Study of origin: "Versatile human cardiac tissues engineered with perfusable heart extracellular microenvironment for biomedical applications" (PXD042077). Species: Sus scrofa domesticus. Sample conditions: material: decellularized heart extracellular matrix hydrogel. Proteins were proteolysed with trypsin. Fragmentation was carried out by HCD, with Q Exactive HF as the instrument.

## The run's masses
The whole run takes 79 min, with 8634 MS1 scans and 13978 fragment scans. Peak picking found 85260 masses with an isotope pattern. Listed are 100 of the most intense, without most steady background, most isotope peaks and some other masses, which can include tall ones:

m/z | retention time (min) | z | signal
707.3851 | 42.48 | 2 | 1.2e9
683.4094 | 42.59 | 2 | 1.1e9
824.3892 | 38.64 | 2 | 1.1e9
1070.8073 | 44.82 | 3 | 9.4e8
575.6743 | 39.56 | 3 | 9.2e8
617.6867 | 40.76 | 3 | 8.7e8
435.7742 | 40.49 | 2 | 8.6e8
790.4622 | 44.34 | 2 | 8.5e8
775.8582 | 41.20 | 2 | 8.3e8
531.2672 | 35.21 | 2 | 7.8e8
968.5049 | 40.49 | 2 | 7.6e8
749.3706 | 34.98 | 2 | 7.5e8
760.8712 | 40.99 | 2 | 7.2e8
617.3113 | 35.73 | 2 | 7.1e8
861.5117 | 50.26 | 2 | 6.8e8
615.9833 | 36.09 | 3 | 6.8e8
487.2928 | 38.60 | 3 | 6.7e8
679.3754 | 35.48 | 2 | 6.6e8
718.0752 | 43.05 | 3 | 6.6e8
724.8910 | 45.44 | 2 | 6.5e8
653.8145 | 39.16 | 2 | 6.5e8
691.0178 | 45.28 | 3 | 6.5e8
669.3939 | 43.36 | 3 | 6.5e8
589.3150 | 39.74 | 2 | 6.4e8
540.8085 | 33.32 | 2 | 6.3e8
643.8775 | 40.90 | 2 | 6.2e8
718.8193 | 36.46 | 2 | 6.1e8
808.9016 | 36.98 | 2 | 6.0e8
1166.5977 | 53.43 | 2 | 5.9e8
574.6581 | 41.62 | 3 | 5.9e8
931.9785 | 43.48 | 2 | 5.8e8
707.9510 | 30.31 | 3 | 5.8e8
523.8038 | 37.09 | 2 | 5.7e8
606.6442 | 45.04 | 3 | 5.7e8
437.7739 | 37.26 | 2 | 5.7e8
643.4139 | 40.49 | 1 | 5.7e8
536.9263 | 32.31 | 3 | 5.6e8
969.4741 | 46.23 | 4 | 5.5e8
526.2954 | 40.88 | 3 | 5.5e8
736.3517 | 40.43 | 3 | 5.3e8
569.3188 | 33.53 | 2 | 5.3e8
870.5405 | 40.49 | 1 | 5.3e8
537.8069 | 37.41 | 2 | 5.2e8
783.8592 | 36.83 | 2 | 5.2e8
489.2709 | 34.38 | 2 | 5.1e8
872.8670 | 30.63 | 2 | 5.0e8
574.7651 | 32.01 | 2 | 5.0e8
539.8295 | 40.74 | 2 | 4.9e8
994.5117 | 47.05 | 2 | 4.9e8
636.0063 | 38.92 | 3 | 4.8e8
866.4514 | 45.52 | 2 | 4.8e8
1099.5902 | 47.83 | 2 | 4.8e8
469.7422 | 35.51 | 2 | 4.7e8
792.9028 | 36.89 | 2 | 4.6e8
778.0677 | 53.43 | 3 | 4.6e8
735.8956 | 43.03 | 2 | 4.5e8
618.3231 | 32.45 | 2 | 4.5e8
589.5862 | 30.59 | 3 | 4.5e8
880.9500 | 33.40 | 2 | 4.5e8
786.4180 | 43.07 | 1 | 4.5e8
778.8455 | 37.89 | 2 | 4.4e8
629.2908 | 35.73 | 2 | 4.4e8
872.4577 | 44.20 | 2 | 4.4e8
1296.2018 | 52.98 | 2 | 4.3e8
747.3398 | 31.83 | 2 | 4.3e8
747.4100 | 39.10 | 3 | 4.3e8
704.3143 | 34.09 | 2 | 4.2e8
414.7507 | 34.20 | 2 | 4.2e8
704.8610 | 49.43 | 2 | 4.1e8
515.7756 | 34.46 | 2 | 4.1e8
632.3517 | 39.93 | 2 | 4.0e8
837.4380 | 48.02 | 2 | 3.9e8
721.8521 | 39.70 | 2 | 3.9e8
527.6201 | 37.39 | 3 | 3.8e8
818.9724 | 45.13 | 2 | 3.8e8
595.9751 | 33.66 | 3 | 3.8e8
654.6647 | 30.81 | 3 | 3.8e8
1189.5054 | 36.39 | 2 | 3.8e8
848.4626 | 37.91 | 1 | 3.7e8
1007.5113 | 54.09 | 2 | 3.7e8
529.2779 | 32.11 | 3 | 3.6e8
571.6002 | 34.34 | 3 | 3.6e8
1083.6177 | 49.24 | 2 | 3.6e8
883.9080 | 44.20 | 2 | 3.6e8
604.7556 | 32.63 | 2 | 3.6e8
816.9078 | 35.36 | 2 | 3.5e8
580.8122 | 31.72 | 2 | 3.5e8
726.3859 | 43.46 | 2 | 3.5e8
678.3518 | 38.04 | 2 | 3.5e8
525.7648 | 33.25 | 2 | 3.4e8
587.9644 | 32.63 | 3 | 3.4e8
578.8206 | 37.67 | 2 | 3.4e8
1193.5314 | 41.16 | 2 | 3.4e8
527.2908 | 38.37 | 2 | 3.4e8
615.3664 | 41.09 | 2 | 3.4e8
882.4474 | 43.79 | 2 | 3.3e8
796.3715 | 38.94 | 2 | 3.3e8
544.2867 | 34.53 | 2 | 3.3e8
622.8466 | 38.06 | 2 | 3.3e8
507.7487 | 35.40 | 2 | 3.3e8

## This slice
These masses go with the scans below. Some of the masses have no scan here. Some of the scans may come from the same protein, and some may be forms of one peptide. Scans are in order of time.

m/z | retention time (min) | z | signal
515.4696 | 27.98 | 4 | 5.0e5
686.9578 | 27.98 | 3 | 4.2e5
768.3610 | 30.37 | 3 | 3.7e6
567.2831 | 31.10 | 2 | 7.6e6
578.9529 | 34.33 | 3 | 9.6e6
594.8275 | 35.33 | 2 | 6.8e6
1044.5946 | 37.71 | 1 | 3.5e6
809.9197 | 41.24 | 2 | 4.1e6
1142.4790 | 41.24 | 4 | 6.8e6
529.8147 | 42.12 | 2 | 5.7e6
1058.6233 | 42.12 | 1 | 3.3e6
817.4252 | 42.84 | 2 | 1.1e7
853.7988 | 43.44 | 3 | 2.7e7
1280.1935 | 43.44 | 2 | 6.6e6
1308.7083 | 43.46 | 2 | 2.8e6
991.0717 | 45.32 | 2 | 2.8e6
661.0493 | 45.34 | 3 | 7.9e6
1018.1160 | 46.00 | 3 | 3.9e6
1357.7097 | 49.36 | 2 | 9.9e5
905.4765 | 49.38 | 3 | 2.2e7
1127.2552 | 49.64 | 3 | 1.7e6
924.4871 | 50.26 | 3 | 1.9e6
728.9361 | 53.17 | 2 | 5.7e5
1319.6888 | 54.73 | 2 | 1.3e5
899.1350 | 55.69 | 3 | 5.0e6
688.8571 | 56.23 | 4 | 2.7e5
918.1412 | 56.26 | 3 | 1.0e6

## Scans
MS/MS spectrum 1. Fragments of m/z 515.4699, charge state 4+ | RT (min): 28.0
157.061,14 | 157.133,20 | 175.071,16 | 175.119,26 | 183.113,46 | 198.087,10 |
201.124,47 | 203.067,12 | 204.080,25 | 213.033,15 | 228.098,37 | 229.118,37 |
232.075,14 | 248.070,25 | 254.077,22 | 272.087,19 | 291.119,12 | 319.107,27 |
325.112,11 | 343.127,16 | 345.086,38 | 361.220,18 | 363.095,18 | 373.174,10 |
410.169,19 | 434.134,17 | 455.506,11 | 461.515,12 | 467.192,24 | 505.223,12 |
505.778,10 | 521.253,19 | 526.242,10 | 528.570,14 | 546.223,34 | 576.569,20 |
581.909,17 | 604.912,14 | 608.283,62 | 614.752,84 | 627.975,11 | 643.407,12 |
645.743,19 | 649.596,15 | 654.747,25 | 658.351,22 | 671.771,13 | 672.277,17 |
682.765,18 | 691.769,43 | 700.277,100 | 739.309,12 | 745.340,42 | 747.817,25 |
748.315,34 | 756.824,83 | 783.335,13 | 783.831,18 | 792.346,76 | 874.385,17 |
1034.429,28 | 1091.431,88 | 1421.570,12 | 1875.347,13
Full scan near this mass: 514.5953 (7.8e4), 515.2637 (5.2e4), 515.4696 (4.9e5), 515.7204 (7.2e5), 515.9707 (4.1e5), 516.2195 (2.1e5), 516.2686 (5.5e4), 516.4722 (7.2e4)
Sequence: LDSC[Carbamidomethyl]ALGNHGC[Carbamidomethyl]EHSC[Carbamidomethyl]VSR [0.99]
Matched peaks:
175.07: int(DS-CO)
175.12: y1
201.12: a2
203.07: int(DS)
204.08: int(C[Carbamidomethyl]A-CO)
229.12: b2
232.08: int(C[Carbamidomethyl]A)
248.07: int(SC[Carbamidomethyl])
319.11: int(SC[Carbamidomethyl]A)
345.09: int(DSC[Carbamidomethyl]-H2O)
361.22: y3
363.10: int(DSC[Carbamidomethyl])
373.17: y6(2+)
410.17: y10(3+)
434.13: int(DSC[Carbamidomethyl]A)
467.19: y12(3+)
521.25: y4
528.57: y14(3+)
546.22: y9(2+)
581.91: y15(3+)
608.28: y5
614.75: y10(2+)
671.77: y11(2+)
672.28: y11(2+)+i
691.77: y12-NH3(2+)
700.28: y12(2+)
745.34: y6
747.82: y13-H2O(2+)
748.32: y13-NH3(2+)
756.82: y13(2+)
783.34: y14-H2O(2+)
783.83: y14-NH3(2+)
792.35: y14(2+)
874.39: y7
1034.43: y8
1091.43: y9

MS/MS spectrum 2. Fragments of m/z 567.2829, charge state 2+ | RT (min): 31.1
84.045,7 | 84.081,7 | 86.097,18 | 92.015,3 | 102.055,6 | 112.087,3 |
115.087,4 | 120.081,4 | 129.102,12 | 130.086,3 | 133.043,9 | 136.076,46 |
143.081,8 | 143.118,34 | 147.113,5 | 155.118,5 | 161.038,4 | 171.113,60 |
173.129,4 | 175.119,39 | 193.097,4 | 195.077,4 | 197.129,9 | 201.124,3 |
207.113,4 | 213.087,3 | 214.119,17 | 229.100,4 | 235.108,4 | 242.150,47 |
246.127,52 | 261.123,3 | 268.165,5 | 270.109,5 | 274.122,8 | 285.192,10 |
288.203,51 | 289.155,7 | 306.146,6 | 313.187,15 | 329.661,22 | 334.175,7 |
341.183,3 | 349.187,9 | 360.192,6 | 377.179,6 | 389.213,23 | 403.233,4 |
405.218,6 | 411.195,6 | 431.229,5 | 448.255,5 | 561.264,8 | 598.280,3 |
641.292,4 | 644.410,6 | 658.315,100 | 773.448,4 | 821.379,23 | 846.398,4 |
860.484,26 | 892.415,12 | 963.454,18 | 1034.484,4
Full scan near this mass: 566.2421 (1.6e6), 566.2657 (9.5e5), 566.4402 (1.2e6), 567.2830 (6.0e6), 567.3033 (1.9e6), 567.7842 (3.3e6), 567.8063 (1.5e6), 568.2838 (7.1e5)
Sequence: VAAAYPGDVDR [0.99]
Matched peaks:
112.09: R-NH3 immonium
115.09: int(AA-CO)
136.08: Y immonium
143.08: int(AA)
143.12: a2
171.11: b2
175.12: y1
207.11: int(AY-CO)
214.12: int(AAA)
235.11: int(AY)
242.15: b3
261.12: int(YP)
270.11: int(PGD)
285.19: a4
306.15: int(AAY)
313.19: b4
329.66: y6(2+)
377.18: int(AAAY)
389.21: y3
411.20: y7(2+)
561.26: y5
641.29: y6-NH3
658.32: y6
821.38: y7
892.42: y8
963.45: y9
1034.48: y10

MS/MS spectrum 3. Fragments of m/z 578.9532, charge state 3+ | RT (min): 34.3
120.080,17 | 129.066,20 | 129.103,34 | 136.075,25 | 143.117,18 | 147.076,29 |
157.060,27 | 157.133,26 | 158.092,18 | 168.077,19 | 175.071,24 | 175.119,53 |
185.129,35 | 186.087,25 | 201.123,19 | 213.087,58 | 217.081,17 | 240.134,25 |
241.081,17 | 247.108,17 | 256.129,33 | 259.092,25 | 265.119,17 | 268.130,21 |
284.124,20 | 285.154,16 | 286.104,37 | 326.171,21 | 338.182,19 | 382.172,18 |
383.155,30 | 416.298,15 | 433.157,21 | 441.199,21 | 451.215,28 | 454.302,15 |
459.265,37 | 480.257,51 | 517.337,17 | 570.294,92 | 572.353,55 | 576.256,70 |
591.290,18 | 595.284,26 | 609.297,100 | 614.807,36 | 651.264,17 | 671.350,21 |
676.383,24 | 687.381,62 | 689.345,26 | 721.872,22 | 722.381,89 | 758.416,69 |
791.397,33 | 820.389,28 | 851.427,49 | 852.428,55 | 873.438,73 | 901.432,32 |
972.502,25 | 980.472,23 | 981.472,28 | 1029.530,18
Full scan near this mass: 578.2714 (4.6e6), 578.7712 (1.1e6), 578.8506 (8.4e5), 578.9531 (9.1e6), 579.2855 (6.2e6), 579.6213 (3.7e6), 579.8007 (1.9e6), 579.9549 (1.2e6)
Sequence: no confident match
A peptide near this m/z would explain some peaks: SSEEIESAFR, charge 2, m/z 577.77; its peaks: b2 175.07, y1 175.12, b4 433.16, y4 480.26, y5 609.30, y6 722.38, y7 851.43, y8 980.47

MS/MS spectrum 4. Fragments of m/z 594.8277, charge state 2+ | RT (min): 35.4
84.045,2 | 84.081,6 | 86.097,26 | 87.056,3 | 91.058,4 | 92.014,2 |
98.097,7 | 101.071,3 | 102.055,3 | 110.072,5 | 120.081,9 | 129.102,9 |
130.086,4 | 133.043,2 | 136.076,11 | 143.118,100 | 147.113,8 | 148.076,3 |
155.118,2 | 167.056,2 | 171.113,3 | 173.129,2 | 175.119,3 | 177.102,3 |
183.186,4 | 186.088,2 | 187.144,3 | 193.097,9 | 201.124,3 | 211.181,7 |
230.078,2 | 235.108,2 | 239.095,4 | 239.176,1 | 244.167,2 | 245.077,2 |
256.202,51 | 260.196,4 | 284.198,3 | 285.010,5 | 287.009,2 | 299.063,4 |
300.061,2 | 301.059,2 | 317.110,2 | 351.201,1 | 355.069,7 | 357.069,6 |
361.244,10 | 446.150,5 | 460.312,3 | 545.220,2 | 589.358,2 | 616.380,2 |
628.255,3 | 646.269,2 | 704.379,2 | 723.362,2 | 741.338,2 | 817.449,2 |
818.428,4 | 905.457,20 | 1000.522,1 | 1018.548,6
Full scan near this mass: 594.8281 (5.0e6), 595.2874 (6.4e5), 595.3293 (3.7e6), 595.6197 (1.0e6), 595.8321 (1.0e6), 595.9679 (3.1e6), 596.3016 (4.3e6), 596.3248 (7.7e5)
Sequence: [Carbamidomethyl]-LLSNDEVTIK [0.90]
Matched peaks:
84.05: E-H2O immonium
84.08: K-NH3 immonium
86.10: L/I immonium
87.06: N immonium
102.06: E immonium
129.10: y1-H2O
130.09: y1-NH3
143.12: a1
147.11: y1
171.11: b1
173.13: int(LS-CO)
201.12: int(LS)
230.08: int(ND)
245.08: int(DE)
256.20: a2
260.20: y2
284.20: b2
317.11: int(SND)
361.24: y3
446.15: int(SNDE)
460.31: y4
589.36: y5
704.38: y6
818.43: y7
905.46: y8
1000.52: y9-H2O
1018.55: y9

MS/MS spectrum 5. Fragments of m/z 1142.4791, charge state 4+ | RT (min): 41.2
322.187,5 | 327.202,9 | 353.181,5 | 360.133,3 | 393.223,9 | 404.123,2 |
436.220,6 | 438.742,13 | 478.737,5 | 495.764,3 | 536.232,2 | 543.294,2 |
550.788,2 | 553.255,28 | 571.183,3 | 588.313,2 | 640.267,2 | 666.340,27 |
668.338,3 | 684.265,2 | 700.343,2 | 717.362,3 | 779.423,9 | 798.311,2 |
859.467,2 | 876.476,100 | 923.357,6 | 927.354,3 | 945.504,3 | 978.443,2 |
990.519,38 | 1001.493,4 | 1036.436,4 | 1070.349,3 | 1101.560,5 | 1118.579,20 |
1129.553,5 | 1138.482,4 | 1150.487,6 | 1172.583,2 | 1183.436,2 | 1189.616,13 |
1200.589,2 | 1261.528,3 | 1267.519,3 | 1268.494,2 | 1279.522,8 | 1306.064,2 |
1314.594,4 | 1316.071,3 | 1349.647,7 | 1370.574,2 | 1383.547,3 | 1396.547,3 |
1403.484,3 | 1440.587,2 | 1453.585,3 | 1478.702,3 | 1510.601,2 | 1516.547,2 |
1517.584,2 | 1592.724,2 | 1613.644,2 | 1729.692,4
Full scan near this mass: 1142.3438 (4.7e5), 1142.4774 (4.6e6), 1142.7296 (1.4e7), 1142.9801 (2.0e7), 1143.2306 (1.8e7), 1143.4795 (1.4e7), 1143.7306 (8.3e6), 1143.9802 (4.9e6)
Sequence: no confident match

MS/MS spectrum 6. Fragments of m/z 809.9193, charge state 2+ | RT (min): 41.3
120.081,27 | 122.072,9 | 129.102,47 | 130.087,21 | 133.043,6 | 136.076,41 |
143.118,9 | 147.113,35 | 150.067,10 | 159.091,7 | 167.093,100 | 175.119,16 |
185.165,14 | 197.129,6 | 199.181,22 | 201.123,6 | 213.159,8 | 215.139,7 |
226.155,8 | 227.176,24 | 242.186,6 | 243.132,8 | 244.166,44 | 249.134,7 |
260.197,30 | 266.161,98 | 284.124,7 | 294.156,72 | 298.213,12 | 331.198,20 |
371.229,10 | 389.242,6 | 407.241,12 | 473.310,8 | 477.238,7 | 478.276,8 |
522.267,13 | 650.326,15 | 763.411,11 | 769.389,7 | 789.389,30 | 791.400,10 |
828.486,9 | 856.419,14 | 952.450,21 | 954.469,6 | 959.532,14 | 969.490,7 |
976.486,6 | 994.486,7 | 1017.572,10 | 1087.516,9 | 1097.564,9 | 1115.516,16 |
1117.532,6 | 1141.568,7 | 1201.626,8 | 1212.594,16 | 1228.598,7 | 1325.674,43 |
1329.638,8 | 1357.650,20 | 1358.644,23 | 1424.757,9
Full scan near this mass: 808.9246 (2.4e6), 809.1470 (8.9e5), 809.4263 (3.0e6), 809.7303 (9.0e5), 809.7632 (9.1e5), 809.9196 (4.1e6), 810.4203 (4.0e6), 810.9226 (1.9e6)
Sequence: H[Carbamidomethyl]VIDQLSSGFFSPK [0.40] or [Carbamidomethyl]-HVIDQLSSGFFSPK [0.30] or other [0.30]
Same sequence; the site is what is uncertain.
Matched peaks for the first candidate:
120.08: F immonium
129.10: y1-H2O
130.09: y1-NH3
147.11: y1
167.09: a1
185.17: int(VI-CO)
201.12: int(LS)
213.16: int(VI)
226.16: y2-H2O
244.17: y2
266.16: a2
294.16: b2
331.20: y3
407.24: b3
522.27: b4
650.33: b5
763.41: b6
769.39: y7
856.42: y8
976.49: b9-H2O
1097.56: y10
1141.57: b10
1212.59: y11
1325.67: y12
1357.65: b12-H2O
1358.64: b12-NH3

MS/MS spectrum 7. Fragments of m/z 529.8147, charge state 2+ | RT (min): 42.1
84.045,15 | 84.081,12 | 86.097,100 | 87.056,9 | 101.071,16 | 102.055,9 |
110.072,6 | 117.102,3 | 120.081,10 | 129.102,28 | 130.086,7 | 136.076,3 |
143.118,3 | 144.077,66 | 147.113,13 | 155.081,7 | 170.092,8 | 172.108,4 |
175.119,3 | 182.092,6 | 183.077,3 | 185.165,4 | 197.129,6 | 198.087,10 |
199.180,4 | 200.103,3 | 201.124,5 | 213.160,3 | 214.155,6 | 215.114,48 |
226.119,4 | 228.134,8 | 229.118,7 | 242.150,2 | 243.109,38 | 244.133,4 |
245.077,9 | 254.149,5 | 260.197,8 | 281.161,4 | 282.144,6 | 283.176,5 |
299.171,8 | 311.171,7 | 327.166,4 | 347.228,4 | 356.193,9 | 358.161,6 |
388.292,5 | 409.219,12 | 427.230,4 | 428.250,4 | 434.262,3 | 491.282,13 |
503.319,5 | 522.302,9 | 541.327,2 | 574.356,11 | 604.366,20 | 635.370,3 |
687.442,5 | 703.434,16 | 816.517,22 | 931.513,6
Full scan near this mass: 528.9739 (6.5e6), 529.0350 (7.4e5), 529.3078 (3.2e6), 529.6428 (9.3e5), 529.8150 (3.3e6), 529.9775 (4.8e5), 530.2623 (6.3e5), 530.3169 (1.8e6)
Sequence: QNLVIMGRK [0.90]
Matched peaks:
84.05: Q-NH3 immonium
84.08: K-NH3 immonium
86.10: L/I immonium
87.06: N immonium
101.07: a1
129.10: y1-H2O
130.09: y1-NH3
147.11: y1
185.17: int(LV-CO)
213.16: int(LV)
215.11: a2
228.13: int(NL)
243.11: b2
356.19: b3
491.28: y4
604.37: y5
703.43: y6
816.52: y7
Likely interfering peptide: QAVQILDELADKLK, charge 3, m/z 528.64; its peaks: b2 200.10, y2 260.20, b3 299.17, y3 388.29, b4 427.23, y4 503.32, y5 574.36, y6 687.44, y8 931.51

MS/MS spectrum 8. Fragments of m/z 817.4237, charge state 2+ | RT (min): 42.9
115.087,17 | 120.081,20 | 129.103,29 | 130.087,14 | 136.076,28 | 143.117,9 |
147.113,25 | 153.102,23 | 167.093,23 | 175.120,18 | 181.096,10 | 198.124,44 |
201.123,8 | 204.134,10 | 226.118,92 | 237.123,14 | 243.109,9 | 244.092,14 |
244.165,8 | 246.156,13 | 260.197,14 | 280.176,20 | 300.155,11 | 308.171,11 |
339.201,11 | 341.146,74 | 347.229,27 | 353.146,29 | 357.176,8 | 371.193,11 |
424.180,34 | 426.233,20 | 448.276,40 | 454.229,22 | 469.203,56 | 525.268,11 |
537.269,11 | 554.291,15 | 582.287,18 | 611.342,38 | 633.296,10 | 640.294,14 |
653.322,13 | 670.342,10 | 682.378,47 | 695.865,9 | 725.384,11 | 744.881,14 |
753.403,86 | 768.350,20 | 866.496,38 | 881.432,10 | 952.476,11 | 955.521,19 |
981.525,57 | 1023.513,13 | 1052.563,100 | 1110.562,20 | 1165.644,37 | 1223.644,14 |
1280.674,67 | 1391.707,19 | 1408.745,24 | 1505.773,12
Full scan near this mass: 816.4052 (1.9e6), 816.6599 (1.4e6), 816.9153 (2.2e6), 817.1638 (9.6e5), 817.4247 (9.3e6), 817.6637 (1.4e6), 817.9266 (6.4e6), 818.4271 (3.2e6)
Sequence: none found

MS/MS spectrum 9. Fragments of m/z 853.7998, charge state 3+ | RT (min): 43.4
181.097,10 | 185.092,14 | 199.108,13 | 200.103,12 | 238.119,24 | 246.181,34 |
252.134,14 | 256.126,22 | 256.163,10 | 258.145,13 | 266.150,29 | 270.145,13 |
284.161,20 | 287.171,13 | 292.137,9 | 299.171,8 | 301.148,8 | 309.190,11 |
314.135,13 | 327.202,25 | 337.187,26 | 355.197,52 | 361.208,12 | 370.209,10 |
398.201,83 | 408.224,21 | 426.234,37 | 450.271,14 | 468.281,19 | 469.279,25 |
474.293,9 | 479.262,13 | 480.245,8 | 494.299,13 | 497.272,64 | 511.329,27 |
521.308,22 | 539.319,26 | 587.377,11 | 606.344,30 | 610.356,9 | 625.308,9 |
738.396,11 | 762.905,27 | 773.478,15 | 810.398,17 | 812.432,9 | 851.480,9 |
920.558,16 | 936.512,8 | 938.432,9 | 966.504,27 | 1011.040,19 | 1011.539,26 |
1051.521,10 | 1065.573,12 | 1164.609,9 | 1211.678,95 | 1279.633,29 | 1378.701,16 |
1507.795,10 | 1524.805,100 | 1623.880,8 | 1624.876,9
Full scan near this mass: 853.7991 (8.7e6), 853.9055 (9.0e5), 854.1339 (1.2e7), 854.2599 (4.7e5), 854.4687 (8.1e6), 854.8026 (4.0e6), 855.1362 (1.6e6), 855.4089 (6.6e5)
Sequence: APSVALPTAQVPTDPGHFSVLLDVK [0.99]
Matched peaks:
181.10: int(PT-H2O)
185.09: int(PS)
199.11: int(PT)
200.10: int(AQ)
238.12: b3-H2O
246.18: y2
252.13: int(PTA-H2O)
256.13: b3
258.15: int(SVA)
266.15: int(PSV-H2O)
270.15: int(PTA)
284.16: int(PSV)
299.17: int(AQV)
301.15: int(TAQ)
314.14: int(PTD)
327.20: a4
337.19: b4-H2O
355.20: b4
361.21: y3
398.20: int(PTAQ)
408.22: b5-H2O
426.23: b5
468.28: int(PSVAL)
474.29: y4
497.27: int(PTAQV)
521.31: b6-H2O
539.32: b6
587.38: y5
606.34: y11(2+)
625.31: int(PGHFSV)
762.91: y14(2+)
773.48: y7
812.43: y15(2+)
936.51: b10
1011.04: y19(2+)
1011.54: y19(2+)+i
1211.68: y11
1524.81: y14
1623.88: y15
1624.88: y15+i

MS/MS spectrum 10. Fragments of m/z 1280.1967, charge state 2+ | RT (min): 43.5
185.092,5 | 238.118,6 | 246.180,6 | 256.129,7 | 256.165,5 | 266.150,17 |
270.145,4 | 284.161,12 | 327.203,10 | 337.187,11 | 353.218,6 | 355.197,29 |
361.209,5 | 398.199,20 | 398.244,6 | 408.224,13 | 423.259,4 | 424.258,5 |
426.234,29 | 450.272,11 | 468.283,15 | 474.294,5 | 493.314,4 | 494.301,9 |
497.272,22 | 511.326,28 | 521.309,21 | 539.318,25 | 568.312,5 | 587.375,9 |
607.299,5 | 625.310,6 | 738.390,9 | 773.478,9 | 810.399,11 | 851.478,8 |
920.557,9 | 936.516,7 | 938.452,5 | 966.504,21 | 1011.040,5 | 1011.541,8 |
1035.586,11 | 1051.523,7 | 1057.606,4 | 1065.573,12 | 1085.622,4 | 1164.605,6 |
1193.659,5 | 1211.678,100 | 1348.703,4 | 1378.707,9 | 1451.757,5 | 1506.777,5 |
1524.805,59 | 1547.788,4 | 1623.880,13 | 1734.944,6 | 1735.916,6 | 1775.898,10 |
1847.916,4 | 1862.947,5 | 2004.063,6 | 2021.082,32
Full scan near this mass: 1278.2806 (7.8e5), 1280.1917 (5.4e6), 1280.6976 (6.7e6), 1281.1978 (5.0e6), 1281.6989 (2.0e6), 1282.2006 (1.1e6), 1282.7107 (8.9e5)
Same neutral mass as scan 9, at another charge and at about the same time. Shared peaks include scan 9's y3, y4, y5, y7, y11, y14, y15 and y19(2+).
Sequence: APSVALPTAQVPTDPGHFSVLLDVK [0.99]
Matched peaks:
185.09: int(PS)
238.12: b3-H2O
246.18: y2
256.13: b3
266.15: int(PSV-H2O)
270.15: int(PTA)
284.16: int(PSV)
327.20: a4
337.19: b4-H2O
355.20: b4
361.21: y3
398.24: a5
408.22: b5-H2O
426.23: b5
468.28: int(PSVAL)
474.29: y4
497.27: int(PTAQV)
511.33: a6
521.31: b6-H2O
539.32: b6
587.38: y5
625.31: int(PGHFSV)
773.48: y7
920.56: y8
936.52: b10
1011.04: y19(2+)
1011.54: y19(2+)+i
1035.59: b11
1057.61: y9
1193.66: y11-H2O
1211.68: y11
1348.70: b14
1524.81: y14
1623.88: y15
2004.06: y19-NH3
2021.08: y19

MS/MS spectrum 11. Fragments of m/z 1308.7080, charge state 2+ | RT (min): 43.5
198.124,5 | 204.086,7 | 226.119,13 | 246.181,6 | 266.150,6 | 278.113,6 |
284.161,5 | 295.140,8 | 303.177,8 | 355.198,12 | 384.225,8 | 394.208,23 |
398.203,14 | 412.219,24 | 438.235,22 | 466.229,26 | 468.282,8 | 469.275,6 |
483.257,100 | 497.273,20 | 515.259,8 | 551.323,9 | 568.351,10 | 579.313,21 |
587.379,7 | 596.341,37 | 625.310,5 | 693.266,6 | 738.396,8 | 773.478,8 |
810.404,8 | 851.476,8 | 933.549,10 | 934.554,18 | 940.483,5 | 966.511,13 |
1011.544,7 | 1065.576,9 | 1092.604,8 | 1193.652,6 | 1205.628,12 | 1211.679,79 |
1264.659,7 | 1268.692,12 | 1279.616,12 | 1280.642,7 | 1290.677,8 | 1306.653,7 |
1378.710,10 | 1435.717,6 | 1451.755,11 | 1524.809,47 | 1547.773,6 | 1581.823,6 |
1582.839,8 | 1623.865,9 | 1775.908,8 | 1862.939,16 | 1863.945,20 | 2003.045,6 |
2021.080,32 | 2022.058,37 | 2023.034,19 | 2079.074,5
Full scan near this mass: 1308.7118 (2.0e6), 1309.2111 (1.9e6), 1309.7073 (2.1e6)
Sequence: [Carbamidomethyl]-APSVALPTAQVPTDPGHFSVLLDVK [0.40] or other [0.60]
Matched peaks:
198.12: a2
226.12: b2
246.18: y2
266.15: int(PSV-H2O)
284.16: int(PSV)
295.14: b3-H2O
355.20: int(PSVA)
384.23: a4
394.21: b4-H2O
398.20: int(PTAQ)
412.22: b4
468.28: int(PSVAL)
483.26: b5
497.27: int(PTAQV)
587.38: y5
596.34: b6
625.31: int(PGHFSV)
773.48: y7
1092.60: b11
1211.68: y11
1524.81: y14
1623.87: y15
2003.05: y19-H2O
2021.08: y19

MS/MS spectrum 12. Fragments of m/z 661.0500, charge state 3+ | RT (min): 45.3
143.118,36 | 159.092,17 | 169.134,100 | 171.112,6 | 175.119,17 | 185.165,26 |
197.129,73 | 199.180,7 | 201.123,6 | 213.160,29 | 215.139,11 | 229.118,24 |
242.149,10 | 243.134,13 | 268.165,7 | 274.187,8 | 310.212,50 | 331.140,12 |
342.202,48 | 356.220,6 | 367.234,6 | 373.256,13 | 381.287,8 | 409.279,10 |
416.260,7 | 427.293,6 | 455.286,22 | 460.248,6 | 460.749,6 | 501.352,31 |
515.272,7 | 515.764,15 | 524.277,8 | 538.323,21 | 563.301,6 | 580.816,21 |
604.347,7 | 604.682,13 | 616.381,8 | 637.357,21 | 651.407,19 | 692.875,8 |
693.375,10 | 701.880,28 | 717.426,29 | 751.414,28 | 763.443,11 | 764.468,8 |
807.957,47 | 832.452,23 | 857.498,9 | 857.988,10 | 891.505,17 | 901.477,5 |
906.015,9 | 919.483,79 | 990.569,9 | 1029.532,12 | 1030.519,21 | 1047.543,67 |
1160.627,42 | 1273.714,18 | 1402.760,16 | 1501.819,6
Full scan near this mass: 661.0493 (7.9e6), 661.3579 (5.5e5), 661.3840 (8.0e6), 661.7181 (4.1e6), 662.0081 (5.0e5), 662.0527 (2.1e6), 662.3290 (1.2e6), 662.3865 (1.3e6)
Sequence: GLPVLVELLQSDTDKVVR [0.99]
Matched peaks:
143.12: a2
169.13: int(PV-CO)
171.11: b2
175.12: y1
185.17: int(VL-CO)
197.13: int(PV)
201.12: int(VE-CO)
213.16: int(VL)
215.14: int(EL-CO)
229.12: int(VE)
242.15: int(LQ)
243.13: int(EL)
268.17: b3
274.19: y2
310.21: int(LPV)
342.20: int(LVE)
356.22: int(ELL)
367.23: b4
373.26: y3
409.28: int(PVLV)
455.29: int(LVEL)
460.25: y8(2+)
460.75: y8(2+)+i
501.35: y4
515.27: y9-H2O(2+)
515.76: y9-NH3(2+)
524.28: y9(2+)
538.32: int(PVLVE)
580.82: y10(2+)
604.35: y16(3+)
604.68: y16(3+)+i
616.38: y5
637.36: y11(2+)
651.41: int(PVLVEL)
692.88: y12-H2O(2+)
693.38: y12-NH3(2+)
701.88: y12(2+)
717.43: y6
751.41: y13(2+)
807.96: y14(2+)
832.45: y7
857.50: y15(2+)
901.48: y8-H2O
906.02: y16(2+)
919.48: y8
1029.53: y9-H2O
1030.52: y9-NH3
1047.54: y9
1160.63: y10
1273.71: y11
1402.76: y12
1501.82: y13

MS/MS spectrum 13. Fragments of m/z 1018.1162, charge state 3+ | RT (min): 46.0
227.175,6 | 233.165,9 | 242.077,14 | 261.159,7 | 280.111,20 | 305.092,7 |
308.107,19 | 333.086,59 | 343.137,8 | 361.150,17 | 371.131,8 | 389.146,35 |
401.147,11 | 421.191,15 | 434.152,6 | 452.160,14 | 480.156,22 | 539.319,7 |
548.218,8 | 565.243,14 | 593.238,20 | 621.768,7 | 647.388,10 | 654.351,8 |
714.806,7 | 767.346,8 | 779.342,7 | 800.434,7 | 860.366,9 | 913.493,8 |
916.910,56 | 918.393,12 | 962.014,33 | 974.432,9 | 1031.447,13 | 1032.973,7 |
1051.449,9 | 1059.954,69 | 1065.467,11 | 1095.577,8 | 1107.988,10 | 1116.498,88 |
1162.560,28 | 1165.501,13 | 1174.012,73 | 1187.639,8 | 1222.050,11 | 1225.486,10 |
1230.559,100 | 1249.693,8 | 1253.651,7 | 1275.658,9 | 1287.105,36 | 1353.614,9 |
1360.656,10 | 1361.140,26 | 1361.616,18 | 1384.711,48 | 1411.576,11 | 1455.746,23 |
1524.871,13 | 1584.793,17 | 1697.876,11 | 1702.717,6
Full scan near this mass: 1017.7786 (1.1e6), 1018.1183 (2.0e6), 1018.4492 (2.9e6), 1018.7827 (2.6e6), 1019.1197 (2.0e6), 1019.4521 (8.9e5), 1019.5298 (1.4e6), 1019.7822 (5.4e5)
Sequence: GDC[Carbamidomethyl]FILDLGNDIYQWC[Carbamidomethyl]GSNSNRYER [0.99]
Matched peaks:
227.18: int(IL)
233.17: int(FI-CO)
261.16: int(FI)
280.11: int(C[Carbamidomethyl]F-CO)
305.09: a3
308.11: int(C[Carbamidomethyl]F)
333.09: b3
421.19: int(C[Carbamidomethyl]FI)
452.16: a4
480.16: b4
565.24: a5
593.24: b5
621.77: y10(2+)
714.81: y11(2+)
860.37: y13(2+)
916.91: y14(2+)
974.43: y15(2+)
1031.45: y16(2+)
1051.45: y17-NH3(2+)
1059.95: y17(2+)
1065.47: y9-NH3
1107.99: y18-NH3(2+)
1116.50: y18(2+)
1165.50: y19-NH3(2+)
1174.01: y19(2+)
1222.05: y20-NH3(2+)
1230.56: y20(2+)
1287.11: y21(2+)
1411.58: y11-NH3
1702.72: y13-NH3

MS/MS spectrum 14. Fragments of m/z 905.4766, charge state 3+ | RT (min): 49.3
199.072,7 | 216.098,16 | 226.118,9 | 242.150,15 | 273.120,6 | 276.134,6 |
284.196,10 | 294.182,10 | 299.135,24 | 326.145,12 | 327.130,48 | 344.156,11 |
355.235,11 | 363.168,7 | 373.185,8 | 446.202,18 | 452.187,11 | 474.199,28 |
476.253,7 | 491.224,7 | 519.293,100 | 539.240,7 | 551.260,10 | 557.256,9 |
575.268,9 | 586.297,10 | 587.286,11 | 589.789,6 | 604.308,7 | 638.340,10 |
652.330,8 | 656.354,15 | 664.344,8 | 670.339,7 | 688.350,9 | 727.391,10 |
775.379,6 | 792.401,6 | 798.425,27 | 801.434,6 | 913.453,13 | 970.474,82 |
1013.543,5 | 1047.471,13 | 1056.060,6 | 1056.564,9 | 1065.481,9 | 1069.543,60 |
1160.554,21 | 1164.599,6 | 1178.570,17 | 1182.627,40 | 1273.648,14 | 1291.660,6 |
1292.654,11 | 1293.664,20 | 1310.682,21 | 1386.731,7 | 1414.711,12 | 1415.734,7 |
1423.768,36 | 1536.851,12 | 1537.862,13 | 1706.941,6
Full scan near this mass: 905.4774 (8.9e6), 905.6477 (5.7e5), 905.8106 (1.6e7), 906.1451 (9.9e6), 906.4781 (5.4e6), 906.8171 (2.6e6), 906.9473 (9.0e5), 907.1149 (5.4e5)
Sequence: QSGAFLSTSEGLILQLVGDAAHPQFK [0.99]
Matched peaks:
199.07: b2-NH3
216.10: b2
226.12: int(PQ)
242.15: int(LQ)
273.12: b3
276.13: int(QF)
284.20: int(GLI)
294.18: y2
326.15: b4-H2O
327.13: b4-NH3
344.16: b4
355.24: int(ILQ)
363.17: int(SGAF)
373.19: int(PQF)
474.20: b5-NH3
491.22: b5
519.29: y4
586.30: b6-H2O
587.29: b6-NH3
604.31: b6
656.35: y5
727.39: y6
798.43: y7
913.45: y8
970.47: y9
1047.47: b11-H2O
1056.06: y20(2+)
1056.56: y20(2+)+i
1065.48: b11
1069.54: y10
1160.55: b12-H2O
1178.57: b12
1182.63: y11
1273.65: b13-H2O
1291.66: b13
1310.68: y12
1386.73: b14-H2O
1423.77: y13
1536.85: y14
1537.86: y14+i

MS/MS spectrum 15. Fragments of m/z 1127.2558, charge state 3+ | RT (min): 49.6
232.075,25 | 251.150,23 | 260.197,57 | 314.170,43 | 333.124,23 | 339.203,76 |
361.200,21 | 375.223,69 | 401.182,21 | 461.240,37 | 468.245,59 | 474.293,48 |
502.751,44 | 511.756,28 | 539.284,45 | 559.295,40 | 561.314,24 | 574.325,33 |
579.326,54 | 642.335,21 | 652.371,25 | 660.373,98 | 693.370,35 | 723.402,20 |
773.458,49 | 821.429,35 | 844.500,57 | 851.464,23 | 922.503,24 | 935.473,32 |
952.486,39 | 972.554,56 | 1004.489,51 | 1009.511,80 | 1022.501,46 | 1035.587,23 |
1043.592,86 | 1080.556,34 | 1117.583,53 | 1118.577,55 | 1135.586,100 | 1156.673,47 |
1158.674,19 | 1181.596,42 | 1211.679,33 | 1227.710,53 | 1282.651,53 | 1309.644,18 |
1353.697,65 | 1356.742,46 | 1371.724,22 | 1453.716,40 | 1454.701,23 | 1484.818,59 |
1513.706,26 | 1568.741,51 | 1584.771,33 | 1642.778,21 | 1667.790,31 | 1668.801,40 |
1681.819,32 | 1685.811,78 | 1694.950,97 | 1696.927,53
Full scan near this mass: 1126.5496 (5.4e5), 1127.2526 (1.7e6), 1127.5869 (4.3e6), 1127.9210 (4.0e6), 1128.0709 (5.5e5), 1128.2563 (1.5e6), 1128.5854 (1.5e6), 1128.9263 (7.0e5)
Sequence: HLQTVNQNSIFAC[Carbamidomethyl]ATPLQEALAQALWVDIK [0.99]
Matched peaks:
232.08: int(AC[Carbamidomethyl])
251.15: b2
260.20: y2
314.17: int(EAL)
333.12: int(C[Carbamidomethyl]AT)
339.20: int(PLQ)
361.20: b3-H2O
375.22: y3
401.18: int(WVD)
468.25: b8(2+)
474.29: y4
502.75: b9-H2O(2+)
511.76: b9(2+)
539.28: int(PLQEA)
559.30: b10-H2O(2+)
561.31: b5-H2O
579.33: b5
652.37: int(PLQEAL)
660.37: y5
693.37: b6
773.46: y6
821.43: b7
844.50: y7
935.47: b8
972.55: y8
1004.49: b9-H2O
1022.50: b9
1043.59: y9
1117.58: b10-H2O
1118.58: b10-H2O+i
1135.59: b10
1156.67: y10
1227.71: y11
1282.65: b11
1353.70: b12
1356.74: y12
1484.82: y13
1584.77: b14
1667.79: b15-H2O
1668.80: b15-NH3
1685.81: b15
1694.95: y15

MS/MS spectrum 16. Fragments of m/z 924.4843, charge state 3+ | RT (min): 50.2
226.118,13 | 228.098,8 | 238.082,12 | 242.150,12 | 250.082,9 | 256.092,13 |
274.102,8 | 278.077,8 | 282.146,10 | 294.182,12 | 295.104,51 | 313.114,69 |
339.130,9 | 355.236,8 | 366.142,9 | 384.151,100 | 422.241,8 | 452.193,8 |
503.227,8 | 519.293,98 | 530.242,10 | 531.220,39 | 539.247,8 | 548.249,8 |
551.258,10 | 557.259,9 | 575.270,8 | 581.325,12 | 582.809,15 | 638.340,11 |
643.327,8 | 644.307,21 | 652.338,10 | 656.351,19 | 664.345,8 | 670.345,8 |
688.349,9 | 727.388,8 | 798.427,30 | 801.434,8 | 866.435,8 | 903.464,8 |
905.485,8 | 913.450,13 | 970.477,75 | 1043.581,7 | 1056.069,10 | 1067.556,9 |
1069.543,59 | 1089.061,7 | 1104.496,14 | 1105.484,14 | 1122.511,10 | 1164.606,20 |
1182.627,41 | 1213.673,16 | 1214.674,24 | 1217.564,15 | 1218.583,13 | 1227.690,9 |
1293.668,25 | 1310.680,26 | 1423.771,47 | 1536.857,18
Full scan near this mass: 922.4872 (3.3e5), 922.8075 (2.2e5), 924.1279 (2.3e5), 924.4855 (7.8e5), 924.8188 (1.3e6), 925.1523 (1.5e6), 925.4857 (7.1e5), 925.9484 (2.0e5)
Sequence: unidentified

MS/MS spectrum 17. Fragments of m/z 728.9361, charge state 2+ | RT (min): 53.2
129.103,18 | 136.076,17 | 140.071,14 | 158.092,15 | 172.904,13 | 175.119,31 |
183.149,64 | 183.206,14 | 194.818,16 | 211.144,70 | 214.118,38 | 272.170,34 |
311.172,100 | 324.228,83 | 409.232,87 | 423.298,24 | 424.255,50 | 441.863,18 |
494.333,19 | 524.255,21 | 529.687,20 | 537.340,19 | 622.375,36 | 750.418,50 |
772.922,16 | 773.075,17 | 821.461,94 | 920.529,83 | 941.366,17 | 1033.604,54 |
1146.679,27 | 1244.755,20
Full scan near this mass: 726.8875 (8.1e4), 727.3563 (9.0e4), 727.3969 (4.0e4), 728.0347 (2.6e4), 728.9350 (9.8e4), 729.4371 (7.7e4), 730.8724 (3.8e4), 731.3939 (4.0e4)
Sequence: [Carbamyl]-GLPLLVALLDHPR [0.85] or other [0.15]
Matched peaks:
158.09: y1-NH3
175.12: y1
183.15: int(LP-CO)
211.14: int(LP)
214.12: b2
272.17: y2
311.17: b3
324.23: int(LPL)
409.23: y3
423.30: int(PLLV)
424.26: b4
494.33: int(PLLVA)
524.26: y4
537.34: b5
622.38: y11(2+)
750.42: y6
821.46: y7
920.53: y8
1033.60: y9
1146.68: y10

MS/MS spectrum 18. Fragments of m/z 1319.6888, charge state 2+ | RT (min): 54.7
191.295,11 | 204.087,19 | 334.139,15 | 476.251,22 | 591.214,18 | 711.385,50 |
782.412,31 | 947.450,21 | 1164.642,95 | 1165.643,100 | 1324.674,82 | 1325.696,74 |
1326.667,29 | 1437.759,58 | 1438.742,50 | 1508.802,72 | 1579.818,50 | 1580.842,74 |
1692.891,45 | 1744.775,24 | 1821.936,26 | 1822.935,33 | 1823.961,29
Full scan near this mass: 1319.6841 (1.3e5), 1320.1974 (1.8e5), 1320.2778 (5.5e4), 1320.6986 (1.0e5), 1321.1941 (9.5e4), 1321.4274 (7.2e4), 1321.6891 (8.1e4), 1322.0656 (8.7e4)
Sequence: FGEGLLEAELAALC[Carbamidomethyl]PATLAPYYLR [0.90]
Matched peaks:
334.14: b3
711.39: y5
782.41: y6
1164.64: y10
1165.64: y10+i
1324.67: y11
1437.76: y12
1508.80: y13
1579.82: y14
1692.89: y15
1821.94: y16
1822.94: y16+i

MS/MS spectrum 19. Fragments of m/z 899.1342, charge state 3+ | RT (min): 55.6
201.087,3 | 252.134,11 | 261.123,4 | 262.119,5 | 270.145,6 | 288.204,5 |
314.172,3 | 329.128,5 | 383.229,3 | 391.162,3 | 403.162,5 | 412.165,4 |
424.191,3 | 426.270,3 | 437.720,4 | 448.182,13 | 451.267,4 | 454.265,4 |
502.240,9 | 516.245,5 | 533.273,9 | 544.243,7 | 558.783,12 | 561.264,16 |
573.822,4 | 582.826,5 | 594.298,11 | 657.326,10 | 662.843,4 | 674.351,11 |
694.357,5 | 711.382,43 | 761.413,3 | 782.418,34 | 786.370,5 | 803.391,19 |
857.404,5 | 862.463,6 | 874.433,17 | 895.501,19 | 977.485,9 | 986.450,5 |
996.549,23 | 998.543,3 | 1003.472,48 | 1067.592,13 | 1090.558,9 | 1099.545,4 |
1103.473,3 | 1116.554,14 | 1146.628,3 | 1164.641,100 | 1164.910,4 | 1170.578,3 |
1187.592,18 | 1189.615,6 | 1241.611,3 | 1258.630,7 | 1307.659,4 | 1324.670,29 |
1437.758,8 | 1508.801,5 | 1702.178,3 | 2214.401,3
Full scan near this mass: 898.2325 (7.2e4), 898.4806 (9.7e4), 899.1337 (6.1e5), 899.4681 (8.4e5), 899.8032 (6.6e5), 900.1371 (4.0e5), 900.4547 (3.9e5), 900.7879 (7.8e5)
Sequence: [Carbamidomethyl]-FGEGLLEAELAALC[Carbamidomethyl]PATLAPYYLR [0.35] or other [0.65]
Matched peaks:
201.09: int(EA)
252.13: int(PAT-H2O)
261.12: int(PY)
262.12: b2
270.15: int(PAT)
288.20: y2
314.17: int(LEA)
329.13: int(C[Carbamidomethyl]PA)
383.23: int(PATL)
391.16: b3
448.18: b4
451.27: y3
454.27: int(PATLA)
533.27: a5
561.26: b5
573.82: y10-H2O(2+)
582.83: y10(2+)
662.84: y11(2+)
674.35: b6
694.36: y5-NH3
711.38: y5
782.42: y6
803.39: b7
874.43: b8
895.50: y7
996.55: y8
1003.47: b9
1067.59: y9
1116.55: b10
1146.63: y10-H2O
1164.64: y10
1187.59: b11
1258.63: b12
1307.66: y11-NH3
1324.67: y11
1437.76: y12
1508.80: y13

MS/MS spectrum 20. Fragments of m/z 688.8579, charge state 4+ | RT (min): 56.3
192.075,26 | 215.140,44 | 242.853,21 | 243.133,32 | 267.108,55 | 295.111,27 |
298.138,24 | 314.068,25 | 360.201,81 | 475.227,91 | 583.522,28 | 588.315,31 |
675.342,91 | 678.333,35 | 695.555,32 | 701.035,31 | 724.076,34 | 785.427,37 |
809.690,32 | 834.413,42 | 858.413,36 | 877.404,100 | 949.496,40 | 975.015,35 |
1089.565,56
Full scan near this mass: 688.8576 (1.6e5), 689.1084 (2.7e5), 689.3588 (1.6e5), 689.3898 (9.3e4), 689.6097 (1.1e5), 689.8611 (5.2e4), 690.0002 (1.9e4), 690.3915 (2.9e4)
Sequence: LEEDTVVAVLNTIHEIVSDSLDNAR [0.90]
Matched peaks:
215.14: a2
243.13: b2
267.11: int(HE)
360.20: y3
475.23: y4
588.32: y5
675.34: y6
678.33: y12(2+)
877.40: y8
975.02: y18-H2O(2+)
1089.57: y10

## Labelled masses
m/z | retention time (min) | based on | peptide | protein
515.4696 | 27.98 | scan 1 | LDSC[Carbamidomethyl]ALGNHGC[Carbamidomethyl]EHSC[Carbamidomethyl]VSR | MATN2
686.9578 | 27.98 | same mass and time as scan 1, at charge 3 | LDSC[Carbamidomethyl]ALGNHGC[Carbamidomethyl]EHSC[Carbamidomethyl]VSR | MATN2
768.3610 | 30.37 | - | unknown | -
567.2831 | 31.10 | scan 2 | VAAAYPGDVDR | Alpha-1,4 glucan phosphorylase (A0A8D2C2H4)
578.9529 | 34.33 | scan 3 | unknown | -
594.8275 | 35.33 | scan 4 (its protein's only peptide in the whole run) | [Carbamidomethyl]-LLSNDEVTIK | TFG (rests on one peptide)
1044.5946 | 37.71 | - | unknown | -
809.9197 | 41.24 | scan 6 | H[Carbamidomethyl]VIDQLSSGFFSPK (only a guess) | a variant or close relative of Alpha-1,4 glucan phosphorylase (A0A8D2C2H4), if the peptide is right
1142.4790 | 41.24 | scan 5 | unknown | -
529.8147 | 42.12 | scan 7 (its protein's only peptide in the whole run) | QNLVIMGRK | DHFR (rests on one peptide)
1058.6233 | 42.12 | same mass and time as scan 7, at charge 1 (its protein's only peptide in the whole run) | QNLVIMGRK | DHFR (rests on one peptide)
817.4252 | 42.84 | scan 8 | unknown | -
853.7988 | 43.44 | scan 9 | APSVALPTAQVPTDPGHFSVLLDVK | HSPB6
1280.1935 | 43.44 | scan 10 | APSVALPTAQVPTDPGHFSVLLDVK | HSPB6
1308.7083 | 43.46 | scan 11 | [Carbamidomethyl]-APSVALPTAQVPTDPGHFSVLLDVK (only a guess) | HSPB6, if the peptide is right
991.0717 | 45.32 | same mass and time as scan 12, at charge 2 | GLPVLVELLQSDTDKVVR | ARVCF
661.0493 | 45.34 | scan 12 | GLPVLVELLQSDTDKVVR | ARVCF
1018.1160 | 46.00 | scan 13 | GDC[Carbamidomethyl]FILDLGNDIYQWC[Carbamidomethyl]GSNSNRYER | GSN
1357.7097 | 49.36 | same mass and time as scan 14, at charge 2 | QSGAFLSTSEGLILQLVGDAAHPQFK | ISOC2
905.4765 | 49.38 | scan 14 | QSGAFLSTSEGLILQLVGDAAHPQFK | ISOC2
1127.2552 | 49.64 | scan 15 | HLQTVNQNSIFAC[Carbamidomethyl]ATPLQEALAQALWVDIK | KYAT3
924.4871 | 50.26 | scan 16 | unknown | -
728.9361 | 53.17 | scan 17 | [Carbamyl]-GLPLLVALLDHPR | ARVCF
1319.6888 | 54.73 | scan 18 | FGEGLLEAELAALC[Carbamidomethyl]PATLAPYYLR | HSPB6
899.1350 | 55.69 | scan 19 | [Carbamidomethyl]-FGEGLLEAELAALC[Carbamidomethyl]PATLAPYYLR (only a guess) | HSPB6, if the peptide is right
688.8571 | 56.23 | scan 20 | LEEDTVVAVLNTIHEIVSDSLDNAR | ARVCF
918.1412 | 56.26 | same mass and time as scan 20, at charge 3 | LEEDTVVAVLNTIHEIVSDSLDNAR | ARVCF

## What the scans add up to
- Scans 9, 10 and 18: 2 peptides of Heat shock protein beta-6 (HSPB6, A0A4X1TIY7). These scans cover residues 33-81 of its 163 residues. Scans 11 and 19 may belong here too.
- Scans 12, 17 and 20: 3 peptides of ARVCF delta catenin family member (ARVCF, A0A4X1UPB5). These scans cover residues 399-411, 708-725 and 769-793 of its 961 residues.